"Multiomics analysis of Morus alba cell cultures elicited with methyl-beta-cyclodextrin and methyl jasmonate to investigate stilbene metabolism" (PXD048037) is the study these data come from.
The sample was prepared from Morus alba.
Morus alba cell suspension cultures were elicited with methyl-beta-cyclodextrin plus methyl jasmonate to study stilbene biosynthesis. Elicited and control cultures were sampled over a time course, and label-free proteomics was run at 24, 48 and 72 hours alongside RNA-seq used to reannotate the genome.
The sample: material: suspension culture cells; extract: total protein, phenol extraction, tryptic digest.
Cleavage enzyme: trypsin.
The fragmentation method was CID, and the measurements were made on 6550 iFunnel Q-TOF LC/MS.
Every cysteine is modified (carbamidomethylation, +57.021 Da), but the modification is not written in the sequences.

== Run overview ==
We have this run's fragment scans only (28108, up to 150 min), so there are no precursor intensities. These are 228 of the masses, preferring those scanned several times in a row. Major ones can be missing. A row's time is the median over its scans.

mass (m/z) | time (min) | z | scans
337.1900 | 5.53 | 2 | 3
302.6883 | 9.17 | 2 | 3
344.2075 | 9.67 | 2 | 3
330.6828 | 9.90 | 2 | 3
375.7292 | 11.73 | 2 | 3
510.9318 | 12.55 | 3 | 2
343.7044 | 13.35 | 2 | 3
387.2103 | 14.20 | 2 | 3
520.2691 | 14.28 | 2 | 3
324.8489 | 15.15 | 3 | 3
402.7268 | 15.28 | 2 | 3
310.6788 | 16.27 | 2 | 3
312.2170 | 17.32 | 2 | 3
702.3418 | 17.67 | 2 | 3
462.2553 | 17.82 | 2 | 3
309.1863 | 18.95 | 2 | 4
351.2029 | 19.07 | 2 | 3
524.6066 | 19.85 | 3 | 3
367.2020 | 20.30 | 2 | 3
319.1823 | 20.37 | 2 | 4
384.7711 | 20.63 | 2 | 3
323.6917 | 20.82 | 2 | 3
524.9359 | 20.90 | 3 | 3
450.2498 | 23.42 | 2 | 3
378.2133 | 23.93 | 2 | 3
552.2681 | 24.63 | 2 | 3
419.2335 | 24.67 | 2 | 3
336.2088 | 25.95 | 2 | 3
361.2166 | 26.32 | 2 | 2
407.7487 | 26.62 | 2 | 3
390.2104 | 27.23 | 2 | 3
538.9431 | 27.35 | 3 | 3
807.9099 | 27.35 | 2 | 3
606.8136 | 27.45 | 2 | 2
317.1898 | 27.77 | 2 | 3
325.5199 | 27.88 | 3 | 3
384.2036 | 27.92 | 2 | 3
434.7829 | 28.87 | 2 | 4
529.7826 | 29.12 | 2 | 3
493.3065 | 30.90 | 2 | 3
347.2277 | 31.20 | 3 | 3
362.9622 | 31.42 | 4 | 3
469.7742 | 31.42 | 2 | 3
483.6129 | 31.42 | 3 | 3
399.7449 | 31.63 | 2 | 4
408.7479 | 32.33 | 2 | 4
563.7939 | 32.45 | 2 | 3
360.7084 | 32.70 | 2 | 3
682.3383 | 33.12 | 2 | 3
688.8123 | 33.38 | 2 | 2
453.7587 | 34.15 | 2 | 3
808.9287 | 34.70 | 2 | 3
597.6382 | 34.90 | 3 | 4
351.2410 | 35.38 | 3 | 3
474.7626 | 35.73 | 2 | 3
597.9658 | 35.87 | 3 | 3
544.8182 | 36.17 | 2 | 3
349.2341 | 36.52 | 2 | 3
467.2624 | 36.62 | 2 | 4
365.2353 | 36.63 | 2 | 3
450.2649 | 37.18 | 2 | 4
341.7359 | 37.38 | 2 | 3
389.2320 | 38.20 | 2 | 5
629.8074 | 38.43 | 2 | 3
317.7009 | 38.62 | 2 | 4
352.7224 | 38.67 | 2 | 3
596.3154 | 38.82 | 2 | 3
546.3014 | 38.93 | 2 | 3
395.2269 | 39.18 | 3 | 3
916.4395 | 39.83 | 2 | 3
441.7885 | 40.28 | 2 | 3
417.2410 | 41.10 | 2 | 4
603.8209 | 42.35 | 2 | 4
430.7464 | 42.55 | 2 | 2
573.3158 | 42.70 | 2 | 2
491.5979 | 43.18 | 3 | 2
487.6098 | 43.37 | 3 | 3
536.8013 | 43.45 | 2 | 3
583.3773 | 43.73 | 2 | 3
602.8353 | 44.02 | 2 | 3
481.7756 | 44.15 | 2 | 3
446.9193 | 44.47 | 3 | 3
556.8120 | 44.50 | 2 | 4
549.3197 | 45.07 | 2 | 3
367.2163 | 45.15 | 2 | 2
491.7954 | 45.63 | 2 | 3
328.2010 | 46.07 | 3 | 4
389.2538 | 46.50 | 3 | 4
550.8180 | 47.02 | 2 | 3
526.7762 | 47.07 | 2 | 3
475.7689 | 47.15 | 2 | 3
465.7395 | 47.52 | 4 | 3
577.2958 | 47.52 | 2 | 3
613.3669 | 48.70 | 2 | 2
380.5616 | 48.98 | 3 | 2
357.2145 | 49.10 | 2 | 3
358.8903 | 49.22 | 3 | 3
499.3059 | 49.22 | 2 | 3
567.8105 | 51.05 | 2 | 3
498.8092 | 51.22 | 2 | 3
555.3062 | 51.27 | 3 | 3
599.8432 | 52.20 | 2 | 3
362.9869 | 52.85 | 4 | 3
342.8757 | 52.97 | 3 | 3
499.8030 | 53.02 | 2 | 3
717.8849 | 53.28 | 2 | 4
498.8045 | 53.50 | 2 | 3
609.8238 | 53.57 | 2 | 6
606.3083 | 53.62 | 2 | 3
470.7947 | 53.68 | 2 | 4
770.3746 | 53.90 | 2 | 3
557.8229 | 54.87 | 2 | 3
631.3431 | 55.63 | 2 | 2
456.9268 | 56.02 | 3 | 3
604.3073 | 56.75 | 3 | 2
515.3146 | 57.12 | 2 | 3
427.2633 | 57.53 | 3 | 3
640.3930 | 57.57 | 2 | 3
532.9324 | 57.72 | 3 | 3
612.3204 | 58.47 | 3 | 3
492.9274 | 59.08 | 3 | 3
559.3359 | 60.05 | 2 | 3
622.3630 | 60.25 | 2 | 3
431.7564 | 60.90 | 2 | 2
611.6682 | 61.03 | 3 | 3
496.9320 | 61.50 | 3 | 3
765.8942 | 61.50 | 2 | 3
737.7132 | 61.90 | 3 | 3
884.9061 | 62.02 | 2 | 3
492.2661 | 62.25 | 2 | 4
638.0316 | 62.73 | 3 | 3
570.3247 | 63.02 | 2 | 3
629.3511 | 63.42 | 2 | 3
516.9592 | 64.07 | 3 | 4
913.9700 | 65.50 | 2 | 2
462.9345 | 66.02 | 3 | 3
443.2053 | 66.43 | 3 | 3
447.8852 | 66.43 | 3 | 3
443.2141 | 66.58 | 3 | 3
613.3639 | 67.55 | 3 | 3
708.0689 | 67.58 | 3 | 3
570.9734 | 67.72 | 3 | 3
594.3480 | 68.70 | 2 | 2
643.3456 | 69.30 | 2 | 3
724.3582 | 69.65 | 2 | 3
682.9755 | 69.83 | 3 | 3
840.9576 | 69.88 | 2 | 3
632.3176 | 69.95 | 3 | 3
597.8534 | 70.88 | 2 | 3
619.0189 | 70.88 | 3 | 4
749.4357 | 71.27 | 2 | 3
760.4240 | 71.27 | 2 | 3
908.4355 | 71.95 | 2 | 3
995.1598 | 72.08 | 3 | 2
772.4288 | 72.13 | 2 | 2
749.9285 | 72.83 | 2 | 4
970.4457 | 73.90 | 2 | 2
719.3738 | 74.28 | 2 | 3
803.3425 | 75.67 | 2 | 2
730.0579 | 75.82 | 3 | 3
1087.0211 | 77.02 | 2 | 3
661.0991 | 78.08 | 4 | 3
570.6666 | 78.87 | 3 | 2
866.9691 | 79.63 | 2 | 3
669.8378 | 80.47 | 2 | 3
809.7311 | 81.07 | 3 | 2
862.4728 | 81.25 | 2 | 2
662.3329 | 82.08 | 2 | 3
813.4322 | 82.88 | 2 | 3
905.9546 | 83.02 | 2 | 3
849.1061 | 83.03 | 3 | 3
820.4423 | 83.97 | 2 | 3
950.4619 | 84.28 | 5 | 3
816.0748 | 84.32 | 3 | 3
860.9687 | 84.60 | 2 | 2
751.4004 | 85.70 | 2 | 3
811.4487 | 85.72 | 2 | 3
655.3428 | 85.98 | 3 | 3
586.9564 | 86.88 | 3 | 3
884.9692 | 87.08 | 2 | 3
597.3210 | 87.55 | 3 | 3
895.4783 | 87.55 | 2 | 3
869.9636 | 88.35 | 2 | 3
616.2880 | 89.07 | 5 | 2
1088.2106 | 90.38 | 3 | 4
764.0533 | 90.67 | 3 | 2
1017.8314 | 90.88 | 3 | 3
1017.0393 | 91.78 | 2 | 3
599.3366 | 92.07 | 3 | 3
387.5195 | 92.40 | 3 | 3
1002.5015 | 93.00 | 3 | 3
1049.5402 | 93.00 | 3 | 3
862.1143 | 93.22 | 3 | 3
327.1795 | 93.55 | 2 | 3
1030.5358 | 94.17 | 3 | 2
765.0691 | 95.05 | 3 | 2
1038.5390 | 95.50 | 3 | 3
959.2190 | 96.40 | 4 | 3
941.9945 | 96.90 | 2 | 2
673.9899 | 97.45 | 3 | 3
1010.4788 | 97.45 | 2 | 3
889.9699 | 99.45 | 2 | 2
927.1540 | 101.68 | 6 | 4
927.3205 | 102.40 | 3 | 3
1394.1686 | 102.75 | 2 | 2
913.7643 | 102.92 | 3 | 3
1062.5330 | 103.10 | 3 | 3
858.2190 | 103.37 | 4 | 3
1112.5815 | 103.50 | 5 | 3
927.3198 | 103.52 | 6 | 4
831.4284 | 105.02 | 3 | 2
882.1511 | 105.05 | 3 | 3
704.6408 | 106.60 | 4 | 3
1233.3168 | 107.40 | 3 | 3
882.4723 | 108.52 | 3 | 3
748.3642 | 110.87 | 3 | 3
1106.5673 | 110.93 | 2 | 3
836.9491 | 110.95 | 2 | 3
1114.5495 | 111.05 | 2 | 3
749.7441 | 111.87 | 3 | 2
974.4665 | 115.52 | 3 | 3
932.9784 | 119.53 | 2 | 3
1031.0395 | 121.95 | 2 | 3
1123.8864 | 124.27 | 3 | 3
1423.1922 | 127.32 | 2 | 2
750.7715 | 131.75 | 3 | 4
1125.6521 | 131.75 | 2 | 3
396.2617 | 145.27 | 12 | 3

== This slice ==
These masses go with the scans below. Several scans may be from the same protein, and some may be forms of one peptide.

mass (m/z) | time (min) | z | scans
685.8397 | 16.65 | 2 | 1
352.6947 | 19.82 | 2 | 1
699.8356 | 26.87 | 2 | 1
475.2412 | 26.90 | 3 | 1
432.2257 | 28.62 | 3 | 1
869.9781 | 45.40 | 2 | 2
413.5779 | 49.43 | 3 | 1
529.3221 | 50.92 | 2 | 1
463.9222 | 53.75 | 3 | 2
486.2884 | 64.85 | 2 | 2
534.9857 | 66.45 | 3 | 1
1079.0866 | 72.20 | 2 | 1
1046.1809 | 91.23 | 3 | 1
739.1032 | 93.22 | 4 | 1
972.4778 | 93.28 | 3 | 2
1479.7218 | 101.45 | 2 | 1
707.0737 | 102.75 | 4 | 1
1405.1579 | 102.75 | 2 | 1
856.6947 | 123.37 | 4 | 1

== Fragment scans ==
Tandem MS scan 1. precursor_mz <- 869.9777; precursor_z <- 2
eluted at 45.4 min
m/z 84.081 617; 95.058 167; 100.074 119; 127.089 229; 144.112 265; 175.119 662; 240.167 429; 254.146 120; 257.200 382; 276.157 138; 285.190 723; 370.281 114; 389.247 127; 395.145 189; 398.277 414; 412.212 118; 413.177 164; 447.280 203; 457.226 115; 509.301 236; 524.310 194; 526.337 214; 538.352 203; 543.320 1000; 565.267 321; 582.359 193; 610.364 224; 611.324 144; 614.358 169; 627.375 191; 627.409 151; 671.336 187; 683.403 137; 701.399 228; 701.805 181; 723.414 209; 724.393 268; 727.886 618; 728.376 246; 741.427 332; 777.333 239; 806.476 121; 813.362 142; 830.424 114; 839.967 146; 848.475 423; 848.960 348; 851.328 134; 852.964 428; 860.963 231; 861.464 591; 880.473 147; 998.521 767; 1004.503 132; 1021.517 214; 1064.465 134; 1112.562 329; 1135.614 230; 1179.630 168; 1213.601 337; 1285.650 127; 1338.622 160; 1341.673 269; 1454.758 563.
Ions assigned: 175.119 [y1], 389.247 [y3], 543.320 [y5], 614.358 [y6], 701.399 [y7], 830.424 [y8], 998.521 [y10], 1112.562 [y11], 1213.601 [y12], 1341.673 [y14], 671.336 [y14 2+], 1454.758 [y15], 727.886 [y15 2+], 285.190 [b2], 398.277 [b3], 526.337 [b5], 627.375 [b6], 741.427 [b7], 509.301 [b5-NH3], 610.364 [b6-NH3], 723.414 [b7-H2O], 724.393 [b7-NH3], 1021.517 [b10-NH3], 144.112 [a1], 257.200 [a2], 370.281 [a3], 860.963 [precursor-H2O 2+], 861.464 [precursor-NH3 2+]
Proposed peptide: K[Carbamyl]IIGATNPAESAPGTIR, fairly high, 85%
From: Nucleoside diphosphate kinase (L484_001634, W9SL33, Morus notabilis)

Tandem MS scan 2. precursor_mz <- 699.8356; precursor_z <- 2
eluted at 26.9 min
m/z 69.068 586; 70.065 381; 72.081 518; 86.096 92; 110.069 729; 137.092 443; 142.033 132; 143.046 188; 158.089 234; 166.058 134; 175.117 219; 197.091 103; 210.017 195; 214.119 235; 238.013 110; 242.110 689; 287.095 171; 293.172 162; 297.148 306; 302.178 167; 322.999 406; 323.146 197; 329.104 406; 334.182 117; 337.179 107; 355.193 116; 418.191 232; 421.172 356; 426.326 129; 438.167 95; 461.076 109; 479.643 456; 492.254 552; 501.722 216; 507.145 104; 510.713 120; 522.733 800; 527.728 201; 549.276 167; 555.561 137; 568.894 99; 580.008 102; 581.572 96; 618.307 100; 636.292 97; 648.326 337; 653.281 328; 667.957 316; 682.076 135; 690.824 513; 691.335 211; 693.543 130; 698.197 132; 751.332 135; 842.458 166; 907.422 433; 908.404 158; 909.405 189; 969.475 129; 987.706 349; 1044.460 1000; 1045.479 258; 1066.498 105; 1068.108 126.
Ions assigned: 175.117 [y1], 648.326 [y6], 907.422 [y9], 1044.460 [y10], 522.733 [y10 2+], 143.046 [b1], 242.110 [b2], 355.193 [b3], 492.254 [b4], 549.276 [b5], 751.332 [b7], 1066.498 [b10], 158.089 [y1-NH3], 337.179 [b3-H2O], 618.307 [b6-H2O], 214.119 [a2], 690.824 [precursor-H2O 2+], 72.081 [V immonium], 86.096 [L/I immonium], 110.069 [H immonium]
Proposed peptide: [Formyl]-NVIHGSDSVESAR, low, 55%
From: Nucleoside diphosphate kinase (L484_001634, W9SL33, Morus notabilis), if the peptide is right

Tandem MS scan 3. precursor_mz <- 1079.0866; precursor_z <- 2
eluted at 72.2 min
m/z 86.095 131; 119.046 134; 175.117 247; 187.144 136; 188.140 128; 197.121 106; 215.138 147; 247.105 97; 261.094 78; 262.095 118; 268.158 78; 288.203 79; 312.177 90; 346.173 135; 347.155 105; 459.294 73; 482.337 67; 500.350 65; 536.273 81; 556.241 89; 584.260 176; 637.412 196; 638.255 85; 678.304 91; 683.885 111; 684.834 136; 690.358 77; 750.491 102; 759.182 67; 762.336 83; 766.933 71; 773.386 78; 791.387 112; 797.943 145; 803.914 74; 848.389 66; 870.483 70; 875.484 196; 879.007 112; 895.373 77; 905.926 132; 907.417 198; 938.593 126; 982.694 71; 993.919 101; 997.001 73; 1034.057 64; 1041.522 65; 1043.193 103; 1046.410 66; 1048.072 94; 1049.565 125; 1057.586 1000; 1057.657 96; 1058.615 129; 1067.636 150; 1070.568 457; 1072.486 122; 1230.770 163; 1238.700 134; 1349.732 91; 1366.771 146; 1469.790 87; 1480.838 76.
Ions assigned: 175.117 [y1], 288.203 [y2], 500.350 [y4], 637.412 [y5], 750.491 [y6], 938.593 [y8], 1067.636 [y9], 1238.700 [y10], 1366.771 [y11], 683.885 [y11 2+], 215.138 [b2], 678.304 [b6], 791.387 [b7], 1349.732 [y11-NH3], 870.483 [y14-NH3 2+], 773.386 [b7-H2O], 187.144 [a2], 1070.568 [precursor-NH3 2+], 86.095 [L/I immonium]
Proposed peptide: TLADYNIQK[Carbamyl]ESTLHLVLR, fairly high, 85%
From: Ubiquitin-40S ribosomal protein S27a (L484_024415, W9SLL1, Morus notabilis)

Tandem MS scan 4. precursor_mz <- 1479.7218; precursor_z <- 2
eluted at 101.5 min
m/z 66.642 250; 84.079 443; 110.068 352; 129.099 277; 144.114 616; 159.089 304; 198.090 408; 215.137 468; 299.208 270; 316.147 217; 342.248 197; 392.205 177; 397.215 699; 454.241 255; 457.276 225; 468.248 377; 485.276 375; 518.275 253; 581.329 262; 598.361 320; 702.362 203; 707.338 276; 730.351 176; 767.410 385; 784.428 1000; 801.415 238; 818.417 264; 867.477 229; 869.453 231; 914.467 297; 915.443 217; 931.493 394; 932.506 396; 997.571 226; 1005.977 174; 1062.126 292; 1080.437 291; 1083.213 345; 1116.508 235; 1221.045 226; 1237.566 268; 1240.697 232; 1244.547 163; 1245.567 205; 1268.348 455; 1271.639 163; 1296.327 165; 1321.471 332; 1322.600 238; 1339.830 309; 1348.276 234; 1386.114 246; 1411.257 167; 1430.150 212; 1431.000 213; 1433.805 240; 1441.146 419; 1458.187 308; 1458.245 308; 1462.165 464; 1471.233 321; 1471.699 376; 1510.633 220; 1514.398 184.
Ions assigned: 707.338 [y5], 915.443 [y7], 1116.508 [y9], 1244.547 [y10], 1237.566 [y20 2+], 485.276 [b4], 598.361 [b5], 784.428 [b6], 931.493 [b7], 397.215 [b3-NH3], 468.248 [b4-NH3], 581.329 [b5-NH3], 767.410 [b6-NH3], 914.467 [b7-NH3], 144.114 [a1], 457.276 [a4], 518.275 [internal ALWF], 159.089 [W immonium]
Proposed peptide: K[Carbamyl]EIALWFPEGTVNWQSNAHPWIYE, low, 40%
From: Nucleoside diphosphate kinase (L484_001634, W9SL33, Morus notabilis), if the peptide is right

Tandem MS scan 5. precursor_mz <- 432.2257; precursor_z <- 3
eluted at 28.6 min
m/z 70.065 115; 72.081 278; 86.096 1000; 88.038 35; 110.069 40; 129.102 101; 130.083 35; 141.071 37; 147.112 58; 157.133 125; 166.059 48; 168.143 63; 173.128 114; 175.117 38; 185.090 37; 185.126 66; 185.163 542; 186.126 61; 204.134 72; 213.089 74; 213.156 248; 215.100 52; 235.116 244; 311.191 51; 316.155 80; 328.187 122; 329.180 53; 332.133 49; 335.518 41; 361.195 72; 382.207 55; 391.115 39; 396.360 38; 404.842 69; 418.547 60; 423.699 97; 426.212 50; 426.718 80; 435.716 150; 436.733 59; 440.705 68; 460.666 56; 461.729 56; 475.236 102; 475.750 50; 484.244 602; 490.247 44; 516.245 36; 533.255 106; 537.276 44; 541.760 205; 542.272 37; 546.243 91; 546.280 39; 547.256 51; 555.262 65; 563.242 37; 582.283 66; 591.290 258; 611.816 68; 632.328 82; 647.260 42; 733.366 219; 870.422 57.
Ions assigned: 147.112 [y1], 204.134 [y2], 533.255 [y5], 632.328 [y6], 733.366 [y7], 870.422 [y8], 435.716 [y8 2+], 484.244 [y9 2+], 541.760 [y10 2+], 591.290 [y11 2+], 213.156 [b2], 328.187 [b3], 546.280 [b10 2+], 129.102 [y1-H2O], 426.718 [y8-H2O 2+], 475.236 [y9-H2O 2+], 582.283 [y11-H2O 2+], 537.276 [b10-H2O 2+], 185.163 [a2], 215.100 [internal VD], 235.116 [internal PH], 70.065 [P immonium], 72.081 [V immonium], 86.096 [L/I immonium], 88.038 [D immonium], 110.069 [H immonium]
Proposed peptide: IVDPHTVDVDGK, high, 99%
From: Glutathione reductase (GR, A0A6G8IUB2, Morus alba)

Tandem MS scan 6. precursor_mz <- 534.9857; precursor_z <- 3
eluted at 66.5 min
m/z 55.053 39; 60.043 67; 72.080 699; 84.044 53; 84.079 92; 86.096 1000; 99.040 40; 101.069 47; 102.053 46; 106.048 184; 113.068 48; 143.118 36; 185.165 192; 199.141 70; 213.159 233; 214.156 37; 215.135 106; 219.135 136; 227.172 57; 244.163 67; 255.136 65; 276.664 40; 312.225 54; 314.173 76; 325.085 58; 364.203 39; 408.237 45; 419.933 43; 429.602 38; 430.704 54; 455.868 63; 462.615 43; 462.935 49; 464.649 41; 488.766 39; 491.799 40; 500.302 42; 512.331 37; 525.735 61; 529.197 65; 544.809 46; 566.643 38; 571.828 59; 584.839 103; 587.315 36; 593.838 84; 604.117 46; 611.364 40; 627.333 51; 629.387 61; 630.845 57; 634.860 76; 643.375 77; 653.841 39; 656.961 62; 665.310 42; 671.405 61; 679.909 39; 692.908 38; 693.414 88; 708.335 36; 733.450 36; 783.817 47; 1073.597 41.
Ions assigned: 106.048 [y1], 219.135 [y2], 213.159 [b2], 312.225 [b3], 593.838 [b10 2+], 643.375 [b11 2+], 692.908 [b12 2+], 671.405 [y6-H2O], 584.839 [b10-H2O 2+], 634.860 [b11-NH3 2+], 185.165 [a2], 199.141 [internal VV], 60.043 [S immonium], 72.080 [V immonium], 84.079 [K-NH3 immonium], 86.096 [L/I immonium]
Proposed peptide: VIVVDYKPTK[Carbamyl]VVLS, low, 40%
From: Stress-response A/B barrel domain-containing protein (L484_026152, W9RGC5, Morus notabilis), if the peptide is right

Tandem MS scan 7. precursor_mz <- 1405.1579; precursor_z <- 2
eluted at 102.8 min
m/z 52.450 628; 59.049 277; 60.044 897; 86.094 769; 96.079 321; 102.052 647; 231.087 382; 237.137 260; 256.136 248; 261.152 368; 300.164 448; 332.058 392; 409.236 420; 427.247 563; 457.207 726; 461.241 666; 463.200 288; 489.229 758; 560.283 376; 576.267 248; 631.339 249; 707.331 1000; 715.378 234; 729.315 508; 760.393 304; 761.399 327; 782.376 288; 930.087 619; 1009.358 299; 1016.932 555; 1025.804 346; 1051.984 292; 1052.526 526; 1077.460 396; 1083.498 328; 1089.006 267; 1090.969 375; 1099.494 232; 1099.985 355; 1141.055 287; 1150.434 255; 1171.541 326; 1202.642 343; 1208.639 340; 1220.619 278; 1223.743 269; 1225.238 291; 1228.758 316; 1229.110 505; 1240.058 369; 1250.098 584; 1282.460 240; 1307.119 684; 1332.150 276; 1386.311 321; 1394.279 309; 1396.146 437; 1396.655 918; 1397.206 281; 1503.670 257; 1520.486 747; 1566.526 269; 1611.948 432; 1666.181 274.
Ions assigned: 707.331 [y5], 427.247 [b4], 760.393 [b6], 1051.984 [b18 2+], 1250.098 [b21 2+], 1099.494 [y9-NH3], 1016.932 [y17-NH3 2+], 1240.058 [y20-NH3 2+], 409.236 [b4-H2O], 102.052 [a1], 1396.146 [precursor-H2O 2+], 1396.655 [precursor-NH3 2+], 560.283 [internal PWIY], 60.044 [S immonium], 86.094 [L/I immonium]
Proposed peptide: EIALWFPEGTVNWQSNAHPWIYE and a sodium ion in place of a proton (+21.982 Da), position not fixed by the fragments, very low, 25%
From: Nucleoside diphosphate kinase (L484_001634, W9SL33, Morus notabilis), if the peptide is right

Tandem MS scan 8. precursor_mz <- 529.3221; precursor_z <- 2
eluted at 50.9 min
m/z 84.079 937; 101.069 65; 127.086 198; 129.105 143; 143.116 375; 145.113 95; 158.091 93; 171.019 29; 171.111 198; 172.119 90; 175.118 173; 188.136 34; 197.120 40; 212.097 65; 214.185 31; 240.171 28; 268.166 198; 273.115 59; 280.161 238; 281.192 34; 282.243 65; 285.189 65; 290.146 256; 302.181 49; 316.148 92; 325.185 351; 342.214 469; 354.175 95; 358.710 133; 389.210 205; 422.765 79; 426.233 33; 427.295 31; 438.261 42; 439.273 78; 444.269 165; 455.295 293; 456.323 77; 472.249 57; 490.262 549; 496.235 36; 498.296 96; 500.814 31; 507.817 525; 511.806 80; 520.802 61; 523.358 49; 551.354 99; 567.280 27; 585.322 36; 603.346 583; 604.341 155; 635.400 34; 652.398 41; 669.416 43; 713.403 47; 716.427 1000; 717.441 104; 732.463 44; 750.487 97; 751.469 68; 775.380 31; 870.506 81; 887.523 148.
Ions assigned: 175.118 [y1], 290.146 [y2], 389.210 [y3], 490.262 [y4], 603.346 [y5], 302.181 [y5 2+], 716.427 [y6], 887.523 [y7], 444.269 [y7 2+], 500.814 [y8 2+], 171.111 [b2], 342.214 [b3], 455.295 [b4], 158.091 [y1-NH3], 273.115 [y2-NH3], 472.249 [y4-H2O], 870.506 [y7-NH3], 325.185 [b3-NH3], 551.354 [b5-NH3], 652.398 [b6-NH3], 750.487 [b7-H2O], 751.469 [b7-NH3], 143.116 [a2], 520.802 [precursor-NH3 2+], 285.189 [internal LK[Carbamyl]], 316.148 [internal TVD]
Proposed peptide: GLK[Carbamyl]IITVDR, fairly high, 90%
From: Nucleoside diphosphate kinase (L484_001634, W9SL33, Morus notabilis)

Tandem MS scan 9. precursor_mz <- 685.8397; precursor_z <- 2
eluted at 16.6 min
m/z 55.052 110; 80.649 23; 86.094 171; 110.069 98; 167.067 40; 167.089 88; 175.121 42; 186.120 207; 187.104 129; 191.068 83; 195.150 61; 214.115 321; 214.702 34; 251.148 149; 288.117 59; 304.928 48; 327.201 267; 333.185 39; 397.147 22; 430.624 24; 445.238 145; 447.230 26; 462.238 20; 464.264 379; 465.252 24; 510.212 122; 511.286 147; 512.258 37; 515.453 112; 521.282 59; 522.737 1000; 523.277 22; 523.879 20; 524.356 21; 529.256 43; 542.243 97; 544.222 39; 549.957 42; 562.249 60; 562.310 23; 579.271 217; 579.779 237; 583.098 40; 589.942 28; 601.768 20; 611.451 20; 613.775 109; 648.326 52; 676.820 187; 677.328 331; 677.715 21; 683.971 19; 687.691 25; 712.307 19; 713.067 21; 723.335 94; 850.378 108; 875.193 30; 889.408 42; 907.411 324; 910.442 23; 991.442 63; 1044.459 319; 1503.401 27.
Ions assigned: 175.121 [y1], 333.185 [y3], 462.238 [y4], 648.326 [y6], 850.378 [y8], 907.411 [y9], 1044.459 [y10], 522.737 [y10 2+], 579.271 [y11 2+], 214.115 [b2], 327.201 [b3], 464.264 [b4], 521.282 [b5], 723.335 [b7], 889.408 [y9-H2O], 447.230 [b4-NH3], 186.120 [a2], 676.820 [precursor-H2O 2+], 677.328 [precursor-NH3 2+], 251.148 [internal IH], 288.117 [internal ESA], 397.147 [internal HGSD], 86.094 [L/I immonium], 110.069 [H immonium]
Proposed peptide: NVIHGSDSVESAR, high, 99%
From: Nucleoside diphosphate kinase (L484_001634, W9SL33, Morus notabilis)

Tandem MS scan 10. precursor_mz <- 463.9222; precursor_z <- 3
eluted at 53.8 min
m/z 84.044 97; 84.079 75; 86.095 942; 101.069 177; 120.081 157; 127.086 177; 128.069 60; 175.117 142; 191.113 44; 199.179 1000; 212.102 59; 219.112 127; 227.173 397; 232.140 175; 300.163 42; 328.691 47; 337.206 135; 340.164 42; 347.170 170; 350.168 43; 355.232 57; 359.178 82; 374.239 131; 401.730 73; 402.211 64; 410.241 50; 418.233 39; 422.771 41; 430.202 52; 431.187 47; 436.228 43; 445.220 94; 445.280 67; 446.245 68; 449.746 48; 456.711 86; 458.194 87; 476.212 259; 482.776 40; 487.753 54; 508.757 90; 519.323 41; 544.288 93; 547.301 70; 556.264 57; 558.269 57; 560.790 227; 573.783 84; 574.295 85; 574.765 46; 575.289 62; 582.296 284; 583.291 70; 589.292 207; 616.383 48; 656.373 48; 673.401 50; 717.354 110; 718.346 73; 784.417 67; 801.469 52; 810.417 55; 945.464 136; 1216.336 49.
Ions assigned: 175.117 [y1], 232.140 [y2], 347.170 [y3], 476.212 [y4], 589.292 [y5], 717.354 [y6], 359.178 [y6 2+], 945.464 [y8], 508.757 [y9 2+], 582.296 [y10 2+], 227.173 [b2], 374.239 [b3], 445.280 [b4], 673.401 [b6], 337.206 [b6 2+], 801.469 [b7], 458.194 [y4-H2O], 573.783 [y10-NH3 2+], 656.373 [b6-NH3], 328.691 [b6-NH3 2+], 199.179 [a2], 219.112 [internal FA], 300.163 [internal K[Carbamyl]Q], 84.044 [E-H2O immonium], 86.095 [L/I immonium], 101.069 [Q immonium], 120.081 [F immonium]
Proposed peptide: LIFAGK[Carbamyl]QLEDGR, fairly high, 90%
From: Ubiquitin-40S ribosomal protein S27a (L484_024415, W9SLL1, Morus notabilis)

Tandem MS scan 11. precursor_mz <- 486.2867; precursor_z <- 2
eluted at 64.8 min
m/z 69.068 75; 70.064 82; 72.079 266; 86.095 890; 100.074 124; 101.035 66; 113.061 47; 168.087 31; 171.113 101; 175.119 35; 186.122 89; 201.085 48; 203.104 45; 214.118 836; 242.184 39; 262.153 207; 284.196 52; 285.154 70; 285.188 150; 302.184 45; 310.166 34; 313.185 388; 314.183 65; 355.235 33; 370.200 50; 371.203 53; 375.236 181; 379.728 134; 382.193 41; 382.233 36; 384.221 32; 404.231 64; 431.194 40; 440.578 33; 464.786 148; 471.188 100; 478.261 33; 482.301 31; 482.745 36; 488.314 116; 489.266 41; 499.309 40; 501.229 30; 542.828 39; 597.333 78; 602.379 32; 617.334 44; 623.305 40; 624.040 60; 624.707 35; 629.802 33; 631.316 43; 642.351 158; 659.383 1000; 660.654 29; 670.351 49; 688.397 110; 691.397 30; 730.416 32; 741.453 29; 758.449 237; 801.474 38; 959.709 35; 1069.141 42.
Ions assigned: 175.119 [y1], 262.153 [y2], 375.236 [y3], 488.314 [y4], 659.383 [y6], 758.449 [y7], 379.728 [y7 2+], 101.035 [b1], 214.118 [b2], 313.185 [b3], 597.333 [b6], 642.351 [y6-NH3], 186.122 [a2], 285.188 [a3], 285.154 [internal GNI], 384.221 [internal LVGN], 72.079 [V immonium], 86.095 [L/I immonium]
Proposed peptide: [Carbamyl]-GLVGNIISR, fairly high, 90%
From: Nucleoside diphosphate kinase (L484_001634, W9SL33, Morus notabilis)

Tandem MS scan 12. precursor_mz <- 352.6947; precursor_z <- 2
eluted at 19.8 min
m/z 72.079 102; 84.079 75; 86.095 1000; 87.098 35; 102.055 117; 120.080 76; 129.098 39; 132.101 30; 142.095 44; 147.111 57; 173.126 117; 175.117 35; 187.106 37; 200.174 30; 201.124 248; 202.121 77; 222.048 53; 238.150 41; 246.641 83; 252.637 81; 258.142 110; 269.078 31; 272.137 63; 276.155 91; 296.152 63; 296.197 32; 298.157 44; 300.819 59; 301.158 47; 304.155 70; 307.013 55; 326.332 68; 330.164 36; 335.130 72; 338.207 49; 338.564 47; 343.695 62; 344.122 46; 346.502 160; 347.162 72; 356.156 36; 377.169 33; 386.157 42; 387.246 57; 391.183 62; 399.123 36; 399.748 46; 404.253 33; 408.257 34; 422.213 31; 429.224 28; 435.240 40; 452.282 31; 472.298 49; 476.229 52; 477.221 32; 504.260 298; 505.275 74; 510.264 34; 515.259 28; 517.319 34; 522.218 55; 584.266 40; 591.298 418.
Ions assigned: none made
Proposed peptide: unidentified

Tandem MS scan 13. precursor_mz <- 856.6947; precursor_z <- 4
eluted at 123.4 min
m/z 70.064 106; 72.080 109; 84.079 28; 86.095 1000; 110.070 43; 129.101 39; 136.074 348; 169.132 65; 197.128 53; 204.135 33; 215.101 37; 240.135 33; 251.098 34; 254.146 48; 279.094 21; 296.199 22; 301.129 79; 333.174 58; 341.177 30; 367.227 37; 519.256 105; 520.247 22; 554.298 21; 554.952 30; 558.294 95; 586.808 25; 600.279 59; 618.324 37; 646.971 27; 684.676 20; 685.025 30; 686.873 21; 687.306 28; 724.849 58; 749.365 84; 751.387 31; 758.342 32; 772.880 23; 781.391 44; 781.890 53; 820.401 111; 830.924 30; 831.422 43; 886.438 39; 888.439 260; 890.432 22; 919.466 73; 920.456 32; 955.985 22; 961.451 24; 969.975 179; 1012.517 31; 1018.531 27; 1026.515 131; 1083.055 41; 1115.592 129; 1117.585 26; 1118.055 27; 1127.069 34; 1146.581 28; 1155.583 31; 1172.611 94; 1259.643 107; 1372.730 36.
Ions assigned: 204.135 [y2], 333.174 [y3], 519.256 [y4], 618.324 [y5], 749.365 [y6], 820.401 [y7], 919.466 [y8], 1018.531 [y9], 1115.592 [y10], 558.294 [y10 2+], 1172.611 [y11], 586.808 [y11 2+], 1259.643 [y12], 1372.730 [y13], 686.873 [y13 2+], 301.129 [b2], 600.279 [b5], 687.306 [b6], 758.342 [b7], 886.438 [b8], 724.849 [b13 2+], 781.391 [b14 2+], 830.924 [b15 2+], 888.439 [b16 2+], 969.975 [b17 2+], 1026.515 [b18 2+], 684.676 [b18 3+], 1083.055 [b19 2+], 751.387 [b20 3+], 129.101 [y1-H2O], 1155.583 [y11-NH3], 772.880 [b14-NH3 2+], 961.451 [b17-NH3 2+], 1118.055 [b20-NH3 2+], 1146.581 [b21-NH3 2+], 169.132 [internal PV-CO], 197.128 [internal PV], 215.101 [internal VD], 296.199 [internal PVV], 70.064 [P immonium], 72.080 [V immonium], 84.079 [K-NH3 immonium], 86.095 [L/I immonium], 110.070 [H immonium], 136.074 [Y immonium], 781.890 [b14 2+ isotope], 831.422 [b15 2+ isotope]
Proposed peptide: HYADLSAKPFFNGLVDYIISGPVVAMVWEGK, high, 99%
From: Nucleoside diphosphate kinase (L484_001634, W9SL33, Morus notabilis)

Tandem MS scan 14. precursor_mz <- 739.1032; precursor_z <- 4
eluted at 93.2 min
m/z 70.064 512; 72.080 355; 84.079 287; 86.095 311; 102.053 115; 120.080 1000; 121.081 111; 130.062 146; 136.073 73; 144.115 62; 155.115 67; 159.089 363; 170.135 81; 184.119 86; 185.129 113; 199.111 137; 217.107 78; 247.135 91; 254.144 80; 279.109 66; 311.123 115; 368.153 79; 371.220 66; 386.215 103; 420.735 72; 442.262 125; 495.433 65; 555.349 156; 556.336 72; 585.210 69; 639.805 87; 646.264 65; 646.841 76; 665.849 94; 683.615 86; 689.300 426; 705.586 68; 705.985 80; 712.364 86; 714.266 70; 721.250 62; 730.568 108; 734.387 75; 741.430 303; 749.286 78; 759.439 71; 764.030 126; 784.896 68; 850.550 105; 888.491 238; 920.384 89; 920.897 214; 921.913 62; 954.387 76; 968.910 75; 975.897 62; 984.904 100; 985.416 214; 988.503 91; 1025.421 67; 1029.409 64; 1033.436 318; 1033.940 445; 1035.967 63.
Ions assigned: 920.384 [y15 2+], 984.904 [y16 2+], 1033.436 [y17 2+], 442.262 [b4], 555.349 [b5], 741.430 [b6], 371.220 [b6 2+], 888.491 [b7], 975.897 [y16-H2O 2+], 734.387 [b13-H2O 2+], 185.129 [internal IA], 70.064 [P immonium], 72.080 [V immonium], 84.079 [K-NH3 immonium], 86.095 [L/I immonium], 102.053 [E immonium], 120.080 [F immonium], 136.073 [Y immonium], 159.089 [W immonium], 1033.940 [y17 2+ isotope]
Proposed peptide: KEIALWFPEGTVNWQSNAHPWIYE with a potassium ion in place of a proton (+37.956 Da) (unlocalised), low, 40%
From: Nucleoside diphosphate kinase (L484_001634, W9SL33, Morus notabilis), if the peptide is right

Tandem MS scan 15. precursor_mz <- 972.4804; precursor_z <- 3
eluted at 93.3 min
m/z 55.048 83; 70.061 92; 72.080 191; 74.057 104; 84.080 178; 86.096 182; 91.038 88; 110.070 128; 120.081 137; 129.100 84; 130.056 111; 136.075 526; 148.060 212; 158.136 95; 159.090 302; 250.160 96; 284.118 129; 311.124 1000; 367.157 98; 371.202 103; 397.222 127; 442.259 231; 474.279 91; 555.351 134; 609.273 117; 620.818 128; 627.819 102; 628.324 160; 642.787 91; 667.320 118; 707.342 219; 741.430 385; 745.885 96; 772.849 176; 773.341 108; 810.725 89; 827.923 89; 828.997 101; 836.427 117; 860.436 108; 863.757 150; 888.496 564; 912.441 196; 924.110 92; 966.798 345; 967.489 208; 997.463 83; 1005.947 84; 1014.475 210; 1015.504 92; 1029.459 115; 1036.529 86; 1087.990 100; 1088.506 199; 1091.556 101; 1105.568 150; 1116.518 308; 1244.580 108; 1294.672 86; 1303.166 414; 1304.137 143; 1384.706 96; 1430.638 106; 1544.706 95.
Ions assigned: 148.060 [y1], 311.124 [y2], 707.342 [y5], 1029.459 [y8], 1116.518 [y9], 1244.580 [y10], 1430.638 [y11], 1544.706 [y12], 772.849 [y12 2+], 1014.475 [y17 2+], 1087.990 [y18 2+], 442.259 [b4], 555.351 [b5], 741.430 [b6], 888.496 [b7], 836.427 [b14 2+], 1036.529 [b18 2+], 1303.166 [b22 2+], 1384.706 [b23 2+], 1005.947 [y17-NH3 2+], 627.819 [b11-H2O 2+], 628.324 [b11-NH3 2+], 827.923 [b14-NH3 2+], 966.798 [precursor-NH3 3+], 397.222 [internal PWI], 72.080 [V immonium], 84.080 [K-NH3 immonium], 86.096 [L/I immonium], 110.070 [H immonium], 120.081 [F immonium], 136.075 [Y immonium], 159.090 [W immonium]
Proposed peptide: KEIALWFPEGTVNWQSNAHPWIYE, high, 99%
From: Nucleoside diphosphate kinase (L484_001634, W9SL33, Morus notabilis)

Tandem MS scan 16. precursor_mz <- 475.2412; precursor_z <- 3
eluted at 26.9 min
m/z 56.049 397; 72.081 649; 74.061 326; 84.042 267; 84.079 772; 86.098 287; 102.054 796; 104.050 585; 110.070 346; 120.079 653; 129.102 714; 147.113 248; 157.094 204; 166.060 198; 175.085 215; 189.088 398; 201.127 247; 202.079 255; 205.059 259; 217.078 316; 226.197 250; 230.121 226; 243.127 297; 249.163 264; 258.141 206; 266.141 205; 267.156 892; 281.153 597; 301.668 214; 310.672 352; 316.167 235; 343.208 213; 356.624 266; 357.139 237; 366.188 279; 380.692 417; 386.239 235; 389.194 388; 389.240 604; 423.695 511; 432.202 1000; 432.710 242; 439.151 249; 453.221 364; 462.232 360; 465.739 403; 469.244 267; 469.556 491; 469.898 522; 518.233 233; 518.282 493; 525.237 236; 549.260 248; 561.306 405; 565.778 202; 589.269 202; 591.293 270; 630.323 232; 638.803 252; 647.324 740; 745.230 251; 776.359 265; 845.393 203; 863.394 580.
Ions assigned: 147.113 [y1], 74.061 [y1 2+], 389.240 [y3], 518.282 [y4], 647.324 [y5], 776.359 [y6], 863.394 [y7], 432.202 [y7 2+], 462.232 [b4], 561.306 [b5], 281.153 [b5 2+], 389.194 [b7 2+], 518.233 [b9 2+], 129.102 [y1-H2O], 258.141 [y2-H2O], 845.393 [y7-H2O], 423.695 [y7-NH3 2+], 630.323 [b6-H2O], 565.778 [b10-H2O 2+], 469.556 [precursor-NH3 3+], 72.081 [V immonium], 84.079 [K-NH3 immonium], 86.098 [L/I immonium], 102.054 [E immonium], 120.079 [F immonium]
Proposed peptide: FKEGVSEEEIEK, fairly high, 90%
From: Stress-response A/B barrel domain-containing protein (L484_026152, W9RGC5, Morus notabilis)

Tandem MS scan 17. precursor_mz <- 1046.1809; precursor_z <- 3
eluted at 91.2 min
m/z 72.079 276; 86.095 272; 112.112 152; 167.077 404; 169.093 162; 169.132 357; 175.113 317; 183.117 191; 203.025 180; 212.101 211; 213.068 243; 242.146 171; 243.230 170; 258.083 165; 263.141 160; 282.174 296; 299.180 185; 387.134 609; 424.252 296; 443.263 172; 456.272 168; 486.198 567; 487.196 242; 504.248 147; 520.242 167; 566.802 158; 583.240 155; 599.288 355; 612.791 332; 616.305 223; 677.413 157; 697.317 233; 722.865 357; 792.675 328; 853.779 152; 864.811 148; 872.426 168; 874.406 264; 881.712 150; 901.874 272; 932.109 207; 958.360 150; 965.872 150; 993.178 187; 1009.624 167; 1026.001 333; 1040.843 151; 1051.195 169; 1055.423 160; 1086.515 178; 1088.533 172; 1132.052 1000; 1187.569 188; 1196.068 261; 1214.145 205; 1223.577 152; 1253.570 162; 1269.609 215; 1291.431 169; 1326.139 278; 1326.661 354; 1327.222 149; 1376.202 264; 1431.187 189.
Ions assigned: 1086.515 [y9], 1223.577 [y10], 1132.052 [y21 2+], 1196.068 [y22 2+], 1269.609 [y23 2+], 1326.139 [y24 2+], 387.134 [b3], 486.198 [b4], 599.288 [b5], 874.406 [b7], 1026.001 [b19 2+], 1187.569 [y22-NH3 2+], 1431.187 [y26-H2O 2+], 242.146 [internal AGI], 72.079 [V immonium], 86.095 [L/I immonium]
Proposed peptide: CPEVLFQPSLIGMEAAGIHETTYNSIMK, fairly high, 90%
From: Actin-7 (L484_007901, W9REV6, Morus notabilis)

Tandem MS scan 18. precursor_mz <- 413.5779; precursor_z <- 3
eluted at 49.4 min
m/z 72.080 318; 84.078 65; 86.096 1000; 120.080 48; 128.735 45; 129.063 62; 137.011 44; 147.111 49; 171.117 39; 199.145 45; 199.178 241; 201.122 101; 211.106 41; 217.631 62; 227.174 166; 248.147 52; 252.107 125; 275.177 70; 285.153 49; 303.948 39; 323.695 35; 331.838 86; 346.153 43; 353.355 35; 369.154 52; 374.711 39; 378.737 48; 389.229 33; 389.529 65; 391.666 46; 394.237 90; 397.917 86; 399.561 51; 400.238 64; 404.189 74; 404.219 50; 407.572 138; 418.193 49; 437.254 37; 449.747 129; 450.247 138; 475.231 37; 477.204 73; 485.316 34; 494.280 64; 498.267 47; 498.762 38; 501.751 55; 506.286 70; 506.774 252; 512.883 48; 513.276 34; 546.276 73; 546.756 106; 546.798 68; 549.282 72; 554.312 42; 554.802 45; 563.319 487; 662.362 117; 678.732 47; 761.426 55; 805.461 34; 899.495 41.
Ions assigned: 147.111 [y1], 217.631 [y4 2+], 549.282 [y5], 662.362 [y6], 761.426 [y7], 449.747 [y8 2+], 506.774 [y9 2+], 563.319 [y10 2+], 227.174 [b2], 805.461 [b7], 546.798 [b10 2+], 498.267 [y9-NH3 2+], 554.312 [y10-H2O 2+], 554.802 [y10-NH3 2+], 494.280 [b9-H2O 2+], 199.178 [a2], 407.572 [precursor-H2O 3+], 201.122 [internal LS], 252.107 [internal NH], 72.080 [V immonium], 86.096 [L/I immonium], 450.247 [y8 2+ isotope]
Proposed peptide: LLNHVLDLSSK, high, 99%
From: N-alpha-acetyltransferase 50 (L484_004662, W9RJ30, Morus notabilis)

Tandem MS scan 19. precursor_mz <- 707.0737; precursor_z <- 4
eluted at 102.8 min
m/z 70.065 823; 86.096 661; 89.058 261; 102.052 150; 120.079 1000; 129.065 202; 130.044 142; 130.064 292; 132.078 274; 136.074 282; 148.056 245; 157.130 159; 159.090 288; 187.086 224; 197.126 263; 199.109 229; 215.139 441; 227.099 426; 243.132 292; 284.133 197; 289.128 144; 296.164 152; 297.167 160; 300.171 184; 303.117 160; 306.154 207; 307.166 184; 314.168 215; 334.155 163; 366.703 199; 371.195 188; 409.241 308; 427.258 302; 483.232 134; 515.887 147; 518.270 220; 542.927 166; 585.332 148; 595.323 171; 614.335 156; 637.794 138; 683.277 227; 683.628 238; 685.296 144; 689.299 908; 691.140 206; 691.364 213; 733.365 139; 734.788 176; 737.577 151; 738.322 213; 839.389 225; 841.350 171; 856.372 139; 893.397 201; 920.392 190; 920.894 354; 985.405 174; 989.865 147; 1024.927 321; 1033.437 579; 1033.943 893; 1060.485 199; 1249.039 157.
Ions assigned: 734.788 [y11 2+], 841.350 [y13 2+], 920.392 [y15 2+], 1033.437 [y17 2+], 243.132 [b2], 314.168 [b3], 427.258 [b4], 1024.927 [y17-NH3 2+], 296.164 [b3-H2O], 409.241 [b4-H2O], 595.323 [b5-H2O], 102.052 [a1], 215.139 [a2], 306.154 [internal AHP], 518.270 [internal ALWF], 70.065 [P immonium], 86.096 [L/I immonium], 120.079 [F immonium], 136.074 [Y immonium], 159.090 [W immonium], 920.894 [y15 2+ isotope], 1033.943 [y17 2+ isotope]
Proposed peptide: EIALWFPEGTVNWQSNAHPWIYE plus a calcium ion in place of two protons (+37.947 Da), site not determined, low, 40%
From: Nucleoside diphosphate kinase (L484_001634, W9SL33, Morus notabilis), if the peptide is right

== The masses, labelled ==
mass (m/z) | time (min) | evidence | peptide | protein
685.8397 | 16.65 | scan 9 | NVIHGSDSVESAR | Nucleoside diphosphate kinase (W9SL33)
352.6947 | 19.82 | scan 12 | unknown | -
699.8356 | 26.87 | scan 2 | [Formyl]-NVIHGSDSVESAR (uncertain) | Nucleoside diphosphate kinase (W9SL33), if the peptide is right
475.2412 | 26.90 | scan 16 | FKEGVSEEEIEK | Stress-response A/B barrel domain-containing protein (W9RGC5)
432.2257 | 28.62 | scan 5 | IVDPHTVDVDGK | Glutathione reductase (A0A6G8IUB2)
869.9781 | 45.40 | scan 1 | K[Carbamyl]IIGATNPAESAPGTIR | Nucleoside diphosphate kinase (W9SL33)
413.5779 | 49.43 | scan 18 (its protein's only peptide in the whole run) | LLNHVLDLSSK | N-alpha-acetyltransferase 50 (W9RJ30) (rests on one peptide)
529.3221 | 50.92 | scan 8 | GLK[Carbamyl]IITVDR | Nucleoside diphosphate kinase (W9SL33)
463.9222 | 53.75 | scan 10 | LIFAGK[Carbamyl]QLEDGR | Ubiquitin-40S ribosomal protein S27a (W9SLL1)
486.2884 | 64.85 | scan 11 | [Carbamyl]-GLVGNIISR | Nucleoside diphosphate kinase (W9SL33)
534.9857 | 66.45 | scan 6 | VIVVDYKPTK[Carbamyl]VVLS (only a guess) | Stress-response A/B barrel domain-containing protein (W9RGC5), if the peptide is right
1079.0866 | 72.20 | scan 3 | TLADYNIQK[Carbamyl]ESTLHLVLR | Ubiquitin-40S ribosomal protein S27a (W9SLL1)
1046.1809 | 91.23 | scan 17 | CPEVLFQPSLIGMEAAGIHETTYNSIMK | Actin-7 (W9REV6)
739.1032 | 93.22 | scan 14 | KEIALWFPEGTVNWQSNAHPWIYE plus a potassium ion in place of a proton (+37.956 Da), site not determined (only a guess) | Nucleoside diphosphate kinase (W9SL33), if the peptide is right
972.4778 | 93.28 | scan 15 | KEIALWFPEGTVNWQSNAHPWIYE | Nucleoside diphosphate kinase (W9SL33)
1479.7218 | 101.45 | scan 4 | K[Carbamyl]EIALWFPEGTVNWQSNAHPWIYE (only a guess) | Nucleoside diphosphate kinase (W9SL33), if the peptide is right
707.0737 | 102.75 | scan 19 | EIALWFPEGTVNWQSNAHPWIYE, carrying a calcium ion in place of two protons (+37.947 Da) at an undetermined site (only a guess) | Nucleoside diphosphate kinase (W9SL33), if the peptide is right
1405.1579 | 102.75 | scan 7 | EIALWFPEGTVNWQSNAHPWIYE with a sodium ion in place of a proton (+21.982 Da); the site is not settled (only a guess) | Nucleoside diphosphate kinase (W9SL33), if the peptide is right
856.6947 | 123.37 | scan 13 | HYADLSAKPFFNGLVDYIISGPVVAMVWEGK | Nucleoside diphosphate kinase (W9SL33)

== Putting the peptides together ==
- Scans 1, 8, 9, 11, 13 and 15: 6 peptides of Nucleoside diphosphate kinase (L484_001634, W9SL33, Morus notabilis). These scans cover residues 16-24, 34-42, 48-78, 86-102 and 112-148 of its 148 residues. Scans 2, 4, 7, 14 and 19 may belong here too.
- Scans 3 and 10: 2 peptides of Ubiquitin-40S ribosomal protein S27a (L484_024415, W9SLL1, Morus notabilis). These scans cover residues 43-72 of its 149 residues.